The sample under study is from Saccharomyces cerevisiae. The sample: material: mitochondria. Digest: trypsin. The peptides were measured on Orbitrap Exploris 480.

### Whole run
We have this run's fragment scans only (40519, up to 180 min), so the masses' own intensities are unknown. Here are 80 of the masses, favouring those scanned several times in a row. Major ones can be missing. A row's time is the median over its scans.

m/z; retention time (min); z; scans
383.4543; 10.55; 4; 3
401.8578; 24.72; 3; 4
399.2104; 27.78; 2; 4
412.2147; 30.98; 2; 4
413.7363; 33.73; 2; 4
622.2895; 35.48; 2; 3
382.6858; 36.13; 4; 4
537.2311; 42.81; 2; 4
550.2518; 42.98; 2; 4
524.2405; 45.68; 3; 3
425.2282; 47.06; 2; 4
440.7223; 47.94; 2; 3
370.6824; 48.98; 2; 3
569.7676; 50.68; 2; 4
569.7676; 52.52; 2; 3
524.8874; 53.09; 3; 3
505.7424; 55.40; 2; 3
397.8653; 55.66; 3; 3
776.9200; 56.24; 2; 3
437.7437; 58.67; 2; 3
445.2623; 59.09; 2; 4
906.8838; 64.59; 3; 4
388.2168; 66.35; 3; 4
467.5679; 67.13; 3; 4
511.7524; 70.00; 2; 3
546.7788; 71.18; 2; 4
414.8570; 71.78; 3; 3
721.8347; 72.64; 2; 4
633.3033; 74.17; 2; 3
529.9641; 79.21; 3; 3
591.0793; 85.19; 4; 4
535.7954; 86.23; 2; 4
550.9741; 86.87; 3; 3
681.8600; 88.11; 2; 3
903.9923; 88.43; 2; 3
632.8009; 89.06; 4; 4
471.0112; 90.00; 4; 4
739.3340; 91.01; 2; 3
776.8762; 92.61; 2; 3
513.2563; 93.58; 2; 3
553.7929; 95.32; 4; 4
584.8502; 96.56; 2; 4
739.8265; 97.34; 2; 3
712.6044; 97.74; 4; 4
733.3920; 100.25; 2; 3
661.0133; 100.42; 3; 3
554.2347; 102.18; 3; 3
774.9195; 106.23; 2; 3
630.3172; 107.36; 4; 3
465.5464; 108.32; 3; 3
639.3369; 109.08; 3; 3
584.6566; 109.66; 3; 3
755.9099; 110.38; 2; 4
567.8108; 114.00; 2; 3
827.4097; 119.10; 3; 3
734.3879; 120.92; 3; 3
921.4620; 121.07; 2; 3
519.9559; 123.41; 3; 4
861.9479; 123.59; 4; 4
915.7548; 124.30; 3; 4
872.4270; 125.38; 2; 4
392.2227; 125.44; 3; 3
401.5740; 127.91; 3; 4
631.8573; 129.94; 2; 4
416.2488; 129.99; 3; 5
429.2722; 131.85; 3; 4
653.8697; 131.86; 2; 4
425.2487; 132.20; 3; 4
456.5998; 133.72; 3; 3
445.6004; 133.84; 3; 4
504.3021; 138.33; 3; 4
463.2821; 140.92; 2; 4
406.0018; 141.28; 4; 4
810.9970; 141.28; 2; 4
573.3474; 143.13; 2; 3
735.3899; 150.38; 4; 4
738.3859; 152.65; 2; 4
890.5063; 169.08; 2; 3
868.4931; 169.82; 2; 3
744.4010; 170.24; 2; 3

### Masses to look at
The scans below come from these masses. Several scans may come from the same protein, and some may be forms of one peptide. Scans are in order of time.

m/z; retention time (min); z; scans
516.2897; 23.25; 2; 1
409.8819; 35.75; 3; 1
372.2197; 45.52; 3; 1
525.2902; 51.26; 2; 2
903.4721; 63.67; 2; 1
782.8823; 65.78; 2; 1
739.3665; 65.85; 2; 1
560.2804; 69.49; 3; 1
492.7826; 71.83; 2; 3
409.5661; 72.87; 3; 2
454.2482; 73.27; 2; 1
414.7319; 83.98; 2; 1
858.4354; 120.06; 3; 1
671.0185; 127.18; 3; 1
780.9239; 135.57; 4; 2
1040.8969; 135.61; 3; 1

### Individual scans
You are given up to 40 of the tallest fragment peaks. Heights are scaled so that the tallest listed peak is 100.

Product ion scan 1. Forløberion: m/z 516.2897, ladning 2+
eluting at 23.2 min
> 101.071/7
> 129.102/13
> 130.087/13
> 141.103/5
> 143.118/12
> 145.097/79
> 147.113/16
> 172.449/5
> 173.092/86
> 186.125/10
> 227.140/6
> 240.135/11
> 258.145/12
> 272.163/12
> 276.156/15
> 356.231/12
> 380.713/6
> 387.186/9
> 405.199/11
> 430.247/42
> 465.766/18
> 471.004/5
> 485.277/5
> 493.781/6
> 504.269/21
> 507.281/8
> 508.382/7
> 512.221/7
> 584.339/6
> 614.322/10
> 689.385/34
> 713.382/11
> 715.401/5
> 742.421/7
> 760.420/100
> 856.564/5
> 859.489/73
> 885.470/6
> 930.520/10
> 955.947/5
Hits:
#1 TAVAK[+57.0215]VEEK | 90%
Annotated peaks: y1-H2O at 129.102, y1-NH3 at 130.087, a2 at 145.097, y1 at 147.113, b2 at 173.092, y2-H2O at 258.145, b3 at 272.163, y2 at 276.156, VAK[+57.0215] internal at 356.231, y6++ at 380.713, y3-H2O at 387.186, y3 at 405.199, y7++ at 430.247, y8++ at 465.766, y4 at 504.269, prec-H2O++ at 507.281, y5 at 689.385, y6-H2O at 742.421, y6 at 760.420, y7 at 859.489, b8 at 885.470, y8 at 930.520

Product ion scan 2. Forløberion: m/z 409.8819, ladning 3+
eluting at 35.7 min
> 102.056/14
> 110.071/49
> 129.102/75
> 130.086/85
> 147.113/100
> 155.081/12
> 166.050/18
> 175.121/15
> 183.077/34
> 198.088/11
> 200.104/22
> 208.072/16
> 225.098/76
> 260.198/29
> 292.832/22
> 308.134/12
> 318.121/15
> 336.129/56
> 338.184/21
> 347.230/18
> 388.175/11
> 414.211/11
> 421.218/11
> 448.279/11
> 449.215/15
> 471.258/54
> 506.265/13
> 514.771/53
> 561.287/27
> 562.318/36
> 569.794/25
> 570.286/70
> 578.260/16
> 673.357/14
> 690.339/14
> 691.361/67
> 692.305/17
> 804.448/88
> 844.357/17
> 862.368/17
Hits:
#1 AQSHLENTSIK | 99%
Annotated peaks: immonium E at 102.056, immonium H at 110.071, y1-H2O at 129.102, y1-NH3 at 130.086, y1 at 147.113, b2-NH3 at 183.077, b2 at 200.104, SH internal at 225.098, y2 at 260.198, SHL internal at 338.184, y3 at 347.230, y4 at 448.279, y8++ at 471.258, y9-NH3++ at 506.265, y9++ at 514.771, y5 at 562.318, y10-H2O++ at 569.794, y10-NH3++ at 570.286, y6-H2O at 673.357, y6 at 691.361, y7 at 804.448

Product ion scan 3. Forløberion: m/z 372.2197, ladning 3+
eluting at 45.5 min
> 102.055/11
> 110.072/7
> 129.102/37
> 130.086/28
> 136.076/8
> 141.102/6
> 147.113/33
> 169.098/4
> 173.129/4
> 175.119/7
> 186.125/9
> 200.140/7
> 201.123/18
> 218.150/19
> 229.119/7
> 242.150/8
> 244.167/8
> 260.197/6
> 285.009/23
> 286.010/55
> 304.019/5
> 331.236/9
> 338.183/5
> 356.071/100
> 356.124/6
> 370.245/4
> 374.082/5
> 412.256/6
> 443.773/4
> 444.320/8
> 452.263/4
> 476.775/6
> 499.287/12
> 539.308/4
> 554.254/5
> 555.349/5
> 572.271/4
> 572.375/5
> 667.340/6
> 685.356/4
Hits:
#1 VEEK[+57.0215]QLLAK | 60%
#2 VEE[+57.0215]KQLLAK | 10%
Annotated peaks, taking the likeliest candidate: immonium E at 102.055, y1-H2O at 129.102, y1-NH3 at 130.086, y1 at 147.113, y2-H2O at 200.140, a2 at 201.123, y2 at 218.150, b2 at 229.119, y3 at 331.236, y7++ at 443.773, y4 at 444.320, y8-H2O++ at 499.287, y5-NH3 at 555.349, EEK[+57.0215]Q internal at 572.271, y5 at 572.375

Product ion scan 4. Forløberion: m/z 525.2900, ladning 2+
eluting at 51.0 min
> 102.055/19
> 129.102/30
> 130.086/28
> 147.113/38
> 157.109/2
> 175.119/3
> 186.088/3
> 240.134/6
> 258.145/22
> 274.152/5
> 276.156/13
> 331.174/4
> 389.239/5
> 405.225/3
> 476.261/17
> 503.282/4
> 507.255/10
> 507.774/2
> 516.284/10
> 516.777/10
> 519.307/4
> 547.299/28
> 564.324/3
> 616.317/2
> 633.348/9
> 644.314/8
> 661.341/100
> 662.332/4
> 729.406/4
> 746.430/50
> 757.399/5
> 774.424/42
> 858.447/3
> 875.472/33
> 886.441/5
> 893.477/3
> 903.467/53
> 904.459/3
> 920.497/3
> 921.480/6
Hits:
#1 RTFAANLEK | 99%
Annotated peaks: immonium E at 102.055, y1-H2O at 129.102, y1-NH3 at 130.086, y1 at 147.113, AN internal at 186.088, y2-H2O at 258.145, b5++ at 274.152, y2 at 276.156, b6++ at 331.174, y3 at 389.239, b3 at 405.225, b4 at 476.261, y4 at 503.282, prec-H2O++ at 516.284, prec-NH3++ at 516.777, a5 at 519.307, b5 at 547.299, a6 at 633.348, b6-NH3 at 644.314, b6 at 661.341, a7 at 746.430, b7-NH3 at 757.399, b7 at 774.424, a8 at 875.472, b8-NH3 at 886.441, y8 at 893.477, b8 at 903.467

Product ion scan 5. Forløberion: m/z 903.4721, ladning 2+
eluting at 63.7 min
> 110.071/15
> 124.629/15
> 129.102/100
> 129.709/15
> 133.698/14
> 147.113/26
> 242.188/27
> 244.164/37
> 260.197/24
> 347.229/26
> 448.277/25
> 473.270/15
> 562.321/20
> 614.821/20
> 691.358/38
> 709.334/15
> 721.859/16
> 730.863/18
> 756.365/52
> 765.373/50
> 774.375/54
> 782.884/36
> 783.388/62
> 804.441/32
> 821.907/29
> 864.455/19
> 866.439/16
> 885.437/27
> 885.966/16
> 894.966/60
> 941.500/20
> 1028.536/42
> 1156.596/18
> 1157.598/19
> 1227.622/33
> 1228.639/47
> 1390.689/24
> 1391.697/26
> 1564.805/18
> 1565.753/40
Against scan 2, this peptide measures about 578.31 Da heavier. Recurring here: that scan's y1, y2, y3, y4, y5, y6 and y7.
Hits:
#1 KLSSYAQSHLENTSIK | 99%
Annotated peaks: immonium H at 110.071, y1-H2O at 129.102, y1 at 147.113, b2 at 242.188, y2 at 260.197, y3 at 347.229, y4 at 448.277, y5 at 562.321, y6 at 691.358, b13-NH3++ at 721.859, y13-NH3++ at 730.863, b14-NH3++ at 765.373, y14-NH3++ at 774.375, y14++ at 782.884, y14++ 13C at 783.388, y7 at 804.441, b15-NH3++ at 821.907, prec-NH3++ at 894.966, y8 at 941.500, y9 at 1028.536, y10 at 1156.596, y10 13C at 1157.598, y11 at 1227.622, y12 at 1390.689, y12 13C at 1391.697

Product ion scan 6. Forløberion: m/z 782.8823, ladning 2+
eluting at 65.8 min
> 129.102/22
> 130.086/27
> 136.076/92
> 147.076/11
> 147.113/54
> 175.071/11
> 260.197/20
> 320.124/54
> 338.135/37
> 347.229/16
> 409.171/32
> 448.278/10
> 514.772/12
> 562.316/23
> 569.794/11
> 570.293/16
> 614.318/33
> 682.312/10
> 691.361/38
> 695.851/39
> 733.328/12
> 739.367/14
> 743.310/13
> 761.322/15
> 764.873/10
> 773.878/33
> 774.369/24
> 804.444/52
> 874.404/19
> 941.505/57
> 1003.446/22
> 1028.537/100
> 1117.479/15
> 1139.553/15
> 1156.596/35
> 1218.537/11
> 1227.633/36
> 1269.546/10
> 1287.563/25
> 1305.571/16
Relative to scan 5, the neutral mass is about 241.18 Da lighter. Shared peaks include that scan's y4, y5, y6, y7, y8, y9, y10 and y11.
Hits:
#1 SSYAQSHLENTSIK | 99%
Annotated peaks: y1-H2O at 129.102, y1-NH3 at 130.086, immonium Y at 136.076, a2 at 147.076, y1 at 147.113, b2 at 175.071, y2 at 260.197, b3-H2O at 320.124, b3 at 338.135, y3 at 347.229, b4 at 409.171, y4 at 448.278, y9++ at 514.772, y5 at 562.316, y10-H2O++ at 569.794, y10-NH3++ at 570.293, y11++ at 614.318, y6 at 691.361, y12++ at 695.851, a7 at 733.328, y13++ at 739.367, b7-H2O at 743.310, b7 at 761.322, prec-H2O++ at 773.878, prec-NH3++ at 774.369, y7 at 804.444, b8 at 874.404, y8 at 941.505, b9 at 1003.446, y9 at 1028.537, y10 at 1156.596, b11 at 1218.537, y11 at 1227.633, b12-H2O at 1287.563, b12 at 1305.571

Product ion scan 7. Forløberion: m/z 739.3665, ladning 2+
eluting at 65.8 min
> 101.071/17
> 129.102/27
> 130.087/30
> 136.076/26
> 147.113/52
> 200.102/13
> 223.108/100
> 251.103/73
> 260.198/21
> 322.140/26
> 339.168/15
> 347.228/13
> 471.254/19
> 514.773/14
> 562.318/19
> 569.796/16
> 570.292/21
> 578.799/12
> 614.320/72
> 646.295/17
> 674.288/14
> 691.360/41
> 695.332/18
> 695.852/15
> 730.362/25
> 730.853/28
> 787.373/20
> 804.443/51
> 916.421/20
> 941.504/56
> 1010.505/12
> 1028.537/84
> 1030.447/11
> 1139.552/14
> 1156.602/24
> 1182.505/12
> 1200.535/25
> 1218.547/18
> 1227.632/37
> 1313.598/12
Relative to scan 6, this peptide measures about 87.03 Da lighter. The peaks in common include scan 6's y7, y8, y9, y9++, y10, y11, y11++ and y12++. Shifted by that mass: scan 6's b3 to 251.103 (b2 here), b4 to 322.140 (b3 here), b7 to 674.288 (b6 here), b8 to 787.373 (b7 here), b9 to 916.421 (b8 here).
Hits:
#1 SYAQSHLENTSIK | 99%
Annotated peaks: immonium Q at 101.071, y1-H2O at 129.102, y1-NH3 at 130.087, immonium Y at 136.076, y1 at 147.113, AQ internal at 200.102, a2 at 223.108, b2 at 251.103, y2 at 260.198, b3 at 322.140, y3 at 347.228, y8++ at 471.254, y9++ at 514.773, y5 at 562.318, y10-H2O++ at 569.796, y10-NH3++ at 570.292, y10++ at 578.799, y11++ at 614.320, a6 at 646.295, b6 at 674.288, y6 at 691.360, y12++ at 695.852, prec-H2O++ at 730.362, prec-NH3++ at 730.853, b7 at 787.373, y7 at 804.443, b8 at 916.421, y8 at 941.504, y9 at 1028.537, b9 at 1030.447, y10 at 1156.602, b11-H2O at 1200.535, b11 at 1218.547, y11 at 1227.632, b12-H2O at 1313.598

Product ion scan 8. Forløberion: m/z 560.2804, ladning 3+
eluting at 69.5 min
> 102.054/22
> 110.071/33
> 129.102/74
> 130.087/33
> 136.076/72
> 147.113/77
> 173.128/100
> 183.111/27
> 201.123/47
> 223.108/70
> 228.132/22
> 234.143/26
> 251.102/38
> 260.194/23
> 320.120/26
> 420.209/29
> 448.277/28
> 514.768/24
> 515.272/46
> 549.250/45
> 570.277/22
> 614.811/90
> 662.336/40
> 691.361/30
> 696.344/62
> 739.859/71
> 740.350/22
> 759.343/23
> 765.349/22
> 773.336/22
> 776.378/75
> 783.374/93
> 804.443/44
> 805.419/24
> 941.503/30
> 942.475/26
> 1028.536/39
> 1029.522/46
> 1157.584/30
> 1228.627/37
Relative to scan 6, this peptide measures about 114.07 Da heavier. Shared peaks include that scan's y1, y2, y4, y6, y7, y8, y9 and y9++.
Hits:
#1 LSSYAQ[+0.9840]SHLENTSIK | 98%
Annotated peaks: immonium E at 102.054, immonium H at 110.071, y1-H2O at 129.102, y1-NH3 at 130.087, immonium Y at 136.076, y1 at 147.113, a2 at 173.128, b2-H2O at 183.111, b2 at 201.123, SY-CO internal at 223.108, SY internal at 251.102, y2 at 260.194, y4 at 448.277, y9++ at 514.768, y11++ at 614.811, y6 at 691.361, y12++ at 696.344, y13++ at 739.859, y14++ at 783.374, y7 at 804.443, y8 at 941.503, y9 at 1028.536, y10 at 1157.584, y11 at 1228.627

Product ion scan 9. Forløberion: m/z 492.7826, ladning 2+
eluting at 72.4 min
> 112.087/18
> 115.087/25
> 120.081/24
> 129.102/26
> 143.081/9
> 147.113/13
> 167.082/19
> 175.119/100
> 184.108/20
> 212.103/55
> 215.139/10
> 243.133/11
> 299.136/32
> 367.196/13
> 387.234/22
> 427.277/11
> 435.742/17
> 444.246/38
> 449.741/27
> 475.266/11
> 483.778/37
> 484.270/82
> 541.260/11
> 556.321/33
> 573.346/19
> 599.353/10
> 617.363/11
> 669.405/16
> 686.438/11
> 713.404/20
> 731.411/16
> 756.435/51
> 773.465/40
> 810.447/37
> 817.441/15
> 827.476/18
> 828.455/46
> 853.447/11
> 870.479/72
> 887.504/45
Hits:
#1 PNSLEIRR | 99%
Annotated peaks: immonium R-NH3 at 112.087, y1 at 175.119, a2 at 184.108, b2 at 212.103, LE-CO internal at 215.139, LE internal at 243.133, b3 at 299.136, y6++ at 387.234, y3-NH3 at 427.277, y7-NH3++ at 435.742, prec-H2O++ at 483.778, prec-NH3++ at 484.270, b5 at 541.260, y4-NH3 at 556.321, y4 at 573.346, y5-NH3 at 669.405, y5 at 686.438, y6-NH3 at 756.435, y6 at 773.465, b7 at 810.447, y7-NH3 at 870.479, y7 at 887.504

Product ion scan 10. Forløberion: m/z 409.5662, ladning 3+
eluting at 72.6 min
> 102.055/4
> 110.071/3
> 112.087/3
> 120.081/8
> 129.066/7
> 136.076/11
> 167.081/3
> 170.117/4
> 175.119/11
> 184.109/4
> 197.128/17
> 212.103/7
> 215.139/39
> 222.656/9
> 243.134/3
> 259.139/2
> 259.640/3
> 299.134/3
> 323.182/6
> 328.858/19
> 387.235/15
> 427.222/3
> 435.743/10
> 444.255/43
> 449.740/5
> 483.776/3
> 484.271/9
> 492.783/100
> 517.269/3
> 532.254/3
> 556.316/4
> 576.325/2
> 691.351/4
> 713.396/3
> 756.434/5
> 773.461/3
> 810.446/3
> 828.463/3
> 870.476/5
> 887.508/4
Compared with scan 9, the neutral mass is about 242.13 Da heavier. The peaks in common include scan 9's y1, y6, y6++ and y7.
Hits:
#1 EIPNSLEIRR | 99%
Annotated peaks: a1 at 102.055, immonium R-NH3 at 112.087, y1 at 175.119, PN-CO internal at 184.109, PN internal at 212.103, a2 at 215.139, y3++ at 222.656, b2 at 243.134, PNS internal at 299.134, y8+++ at 328.858, y6++ at 387.235, y7-NH3++ at 435.743, y7++ at 444.255, y8-H2O++ at 483.776, y8-NH3++ at 484.271, y8++ at 492.783, y4-NH3 at 556.316, y6-NH3 at 756.434, y6 at 773.461, y7-NH3 at 870.476, y7 at 887.508

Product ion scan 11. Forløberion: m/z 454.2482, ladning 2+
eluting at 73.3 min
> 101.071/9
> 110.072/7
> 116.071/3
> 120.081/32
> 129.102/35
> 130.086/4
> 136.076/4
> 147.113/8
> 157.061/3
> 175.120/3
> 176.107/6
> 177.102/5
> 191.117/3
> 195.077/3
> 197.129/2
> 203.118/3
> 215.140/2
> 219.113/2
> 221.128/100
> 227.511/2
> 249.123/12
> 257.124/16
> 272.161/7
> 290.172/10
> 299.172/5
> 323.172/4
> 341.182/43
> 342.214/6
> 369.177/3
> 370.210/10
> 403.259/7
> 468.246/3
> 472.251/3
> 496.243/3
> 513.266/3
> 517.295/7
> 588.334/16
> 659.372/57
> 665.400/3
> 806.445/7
Hits:
#1 TFAANLE[+14.0157]K | 90%
Annotated peaks: immonium F at 120.081, y1-H2O at 129.102, y1-NH3 at 130.086, y1 at 147.113, FA-CO internal at 191.117, FA internal at 219.113, a2 at 221.128, b2 at 249.123, AAN internal at 257.124, y2-H2O at 272.161, y2 at 290.172, ANL internal at 299.172, AANL internal at 370.210, y3 at 403.259, y4 at 517.295, y5 at 588.334, y6 at 659.372, y7 at 806.445

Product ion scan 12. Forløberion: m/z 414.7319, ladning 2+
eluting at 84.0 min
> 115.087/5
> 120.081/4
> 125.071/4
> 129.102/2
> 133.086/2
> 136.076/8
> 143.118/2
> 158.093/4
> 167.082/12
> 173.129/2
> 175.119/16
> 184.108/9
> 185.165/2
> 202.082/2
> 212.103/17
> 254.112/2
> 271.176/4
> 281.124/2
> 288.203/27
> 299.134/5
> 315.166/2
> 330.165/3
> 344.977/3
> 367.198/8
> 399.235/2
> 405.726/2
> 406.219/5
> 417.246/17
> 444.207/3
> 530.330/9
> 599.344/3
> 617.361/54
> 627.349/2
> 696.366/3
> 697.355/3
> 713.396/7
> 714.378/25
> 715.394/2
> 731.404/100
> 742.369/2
Against scan 9, the neutral mass is about 156.10 Da lighter. Shared peaks include that scan's b2, b3 and y1. Shifted by that mass: scan 9's y4 to 417.246 (y3 here), y5 to 530.330 (y4 here), y6 to 617.361 (y5 here), y7 to 731.404 (y6 here).
Hits:
#1 PNSLEIR | 99%
Annotated peaks: y1-NH3 at 158.093, y1 at 175.119, a2 at 184.108, NS internal at 202.082, b2 at 212.103, y2-NH3 at 271.176, b3-H2O at 281.124, y2 at 288.203, b3 at 299.134, NSL internal at 315.166, SLE internal at 330.165, y3-H2O at 399.235, prec-H2O++ at 405.726, prec-NH3++ at 406.219, y3 at 417.246, NSLE internal at 444.207, y4 at 530.330, y5 at 617.361, y6-H2O at 713.396, y6-NH3 at 714.378, y6 at 731.404

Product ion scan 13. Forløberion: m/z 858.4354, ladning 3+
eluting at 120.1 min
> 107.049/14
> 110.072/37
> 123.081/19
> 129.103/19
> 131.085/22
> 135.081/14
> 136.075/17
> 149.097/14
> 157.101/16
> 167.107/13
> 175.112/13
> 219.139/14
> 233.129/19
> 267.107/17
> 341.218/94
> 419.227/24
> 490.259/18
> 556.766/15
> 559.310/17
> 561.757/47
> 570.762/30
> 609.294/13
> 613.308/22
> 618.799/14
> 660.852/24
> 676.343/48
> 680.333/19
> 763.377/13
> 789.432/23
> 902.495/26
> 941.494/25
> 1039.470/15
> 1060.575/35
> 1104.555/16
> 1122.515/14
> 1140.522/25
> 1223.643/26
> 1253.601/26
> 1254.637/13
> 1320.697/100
Hits:
#1 HEDGKITEETIPYGTLIWATGNK | 99%
Annotated peaks: immonium H at 110.072, y1-H2O at 129.103, immonium Y at 136.075, b2 at 267.107, y4 at 419.227, y5 at 490.259, b10-H2O++ at 561.757, b10++ at 570.762, b11-NH3++ at 618.799, y12++ at 660.852, y6 at 676.343, b6 at 680.333, b7-H2O at 763.377, y7 at 789.432, y8 at 902.495, b9 at 1039.470, y10 at 1060.575, b10-H2O at 1122.515, b10 at 1140.522, y11 at 1223.643, b11 at 1253.601, y12 at 1320.697

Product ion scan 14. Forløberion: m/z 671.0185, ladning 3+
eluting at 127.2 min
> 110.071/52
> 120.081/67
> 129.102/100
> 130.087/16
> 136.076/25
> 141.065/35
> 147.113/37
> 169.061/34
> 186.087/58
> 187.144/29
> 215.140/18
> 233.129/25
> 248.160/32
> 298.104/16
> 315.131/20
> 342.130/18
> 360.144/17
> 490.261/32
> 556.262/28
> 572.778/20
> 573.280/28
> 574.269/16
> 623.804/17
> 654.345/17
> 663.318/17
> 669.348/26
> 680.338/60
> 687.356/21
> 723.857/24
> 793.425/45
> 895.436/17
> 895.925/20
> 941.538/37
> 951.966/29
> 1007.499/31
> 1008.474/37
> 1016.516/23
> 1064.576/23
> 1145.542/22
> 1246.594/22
Hits:
#1 ITEETIPYGTLIW[+3.9949]ATGNK | 40%
Annotated peaks: y1-H2O at 129.102, y1-NH3 at 130.087, immonium Y at 136.076, y1 at 147.113, a2 at 187.144, b2 at 215.140, TEE-H2O internal at 342.130, TEE internal at 360.144, y5 at 490.261, b5-H2O at 556.262, b5 at 574.269, y12-NH3++ at 654.345, y6-NH3 at 663.318, b6-H2O at 669.348, y6 at 680.338, b6 at 687.356, y7 at 793.425, y10 at 1064.576

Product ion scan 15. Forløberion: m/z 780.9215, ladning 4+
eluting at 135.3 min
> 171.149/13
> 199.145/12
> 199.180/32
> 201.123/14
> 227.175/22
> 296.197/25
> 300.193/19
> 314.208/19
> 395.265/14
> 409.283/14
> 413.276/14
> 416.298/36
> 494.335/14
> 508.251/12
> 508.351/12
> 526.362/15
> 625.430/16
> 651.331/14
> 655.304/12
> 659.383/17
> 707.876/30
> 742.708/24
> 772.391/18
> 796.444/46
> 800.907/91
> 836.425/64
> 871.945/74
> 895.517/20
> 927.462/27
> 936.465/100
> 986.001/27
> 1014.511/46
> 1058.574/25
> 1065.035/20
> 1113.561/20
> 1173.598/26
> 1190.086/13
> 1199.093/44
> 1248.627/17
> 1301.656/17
Hits:
#1 LLSIVVVGGGPTGVEAAGELQDYVHQDLRK | 99%
Annotated peaks: VV-CO internal at 171.149, VV internal at 199.145, a2 at 199.180, LS internal at 201.123, b2 at 227.175, b3-H2O at 296.197, SIV internal at 300.193, b3 at 314.208, b4-H2O at 409.283, LSIV internal at 413.276, y3 at 416.298, b5-H2O at 508.351, b5 at 526.362, b6 at 625.430, y10++ at 651.331, y5 at 659.383, y11++ at 707.876, y20+++ at 742.708, y12++ at 772.391, y6 at 796.444, y13++ at 800.907, y14++ at 836.425, y15++ at 871.945, y7 at 895.517, y16-H2O++ at 927.462, y16++ at 936.465, y17++ at 986.001, y18++ at 1014.511, y8 at 1058.574, y19++ at 1065.035, y20++ at 1113.561, y9 at 1173.598, y23-H2O++ at 1190.086, y23++ at 1199.093, y24++ at 1248.627, y10 at 1301.656

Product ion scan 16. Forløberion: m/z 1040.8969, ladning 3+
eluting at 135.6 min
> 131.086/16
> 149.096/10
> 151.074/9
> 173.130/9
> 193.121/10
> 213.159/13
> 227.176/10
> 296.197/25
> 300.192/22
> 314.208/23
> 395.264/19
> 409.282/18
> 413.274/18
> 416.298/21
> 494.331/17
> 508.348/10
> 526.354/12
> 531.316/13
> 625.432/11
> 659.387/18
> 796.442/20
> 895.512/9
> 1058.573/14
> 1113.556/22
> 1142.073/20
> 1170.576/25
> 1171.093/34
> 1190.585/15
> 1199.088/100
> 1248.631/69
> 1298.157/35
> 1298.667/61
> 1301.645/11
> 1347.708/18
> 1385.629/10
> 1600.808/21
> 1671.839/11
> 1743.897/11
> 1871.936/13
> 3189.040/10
The same neutral mass as scan 15, in a different charge state and at about the same time. The peaks in common include scan 15's y5, y6, y7, y8, y10, y20++, y23++ and y24++.
Hits:
#1 LLSIVVVGGGPTGVEAAGELQDYVHQDLRK | 99%
Annotated peaks: IV internal at 213.159, b2 at 227.176, b3-H2O at 296.197, SIV internal at 300.192, b3 at 314.208, b4-H2O at 409.282, LSIV internal at 413.274, y3 at 416.298, b5-H2O at 508.348, b5 at 526.354, y4 at 531.316, b6 at 625.432, y5 at 659.387, y6 at 796.442, y7 at 895.512, y8 at 1058.573, y20++ at 1113.556, y21++ at 1142.073, y22++ at 1170.576, y23-NH3++ at 1190.585, y23++ at 1199.088, y24++ at 1248.631, y25++ at 1298.157, y25++ 13C at 1298.667, y10 at 1301.645, y26++ at 1347.708, y13 at 1600.808, y14 at 1671.839, y16 at 1871.936

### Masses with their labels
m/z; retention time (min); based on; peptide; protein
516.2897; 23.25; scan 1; TAVAK[+57.0215]VEEK; NDI1
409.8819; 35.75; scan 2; AQSHLENTSIK; NDI1
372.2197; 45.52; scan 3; VEEK[+57.0215]QLLAK (uncertain); NDI1, if the peptide is right
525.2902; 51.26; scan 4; RTFAANLEK; NDI1
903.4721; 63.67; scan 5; KLSSYAQSHLENTSIK; NDI1
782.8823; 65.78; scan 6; SSYAQSHLENTSIK; NDI1
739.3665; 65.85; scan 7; SYAQSHLENTSIK; NDI1
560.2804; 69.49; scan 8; LSSYAQ[+0.9840]SHLENTSIK; NDI1
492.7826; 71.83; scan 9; PNSLEIRR; NDI1
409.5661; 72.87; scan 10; EIPNSLEIRR; NDI1
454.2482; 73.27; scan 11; TFAANLE[+14.0157]K; NDI1
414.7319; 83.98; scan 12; PNSLEIR; NDI1
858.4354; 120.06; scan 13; HEDGKITEETIPYGTLIWATGNK; NDI1
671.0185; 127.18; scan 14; ITEETIPYGTLIW[+3.9949]ATGNK (only a guess); NDI1, if the peptide is right
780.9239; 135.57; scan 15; LLSIVVVGGGPTGVEAAGELQDYVHQDLRK; NDI1
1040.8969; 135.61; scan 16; LLSIVVVGGGPTGVEAAGELQDYVHQDLRK; NDI1

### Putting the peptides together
- Scans 1, 2, 4, 5, 6, 7, 8, 9, 10, 11, 12, 13, 15 and 16: 13 peptides of Rotenone-insensitive NADH-ubiquinone oxidoreductase, mitochondrial (NDI1, P32340). These scans cover residues 197-214, 228-257, 284-299, 304-312 and 320-342 of its 513 residues. Scans 3 and 14 may belong here too.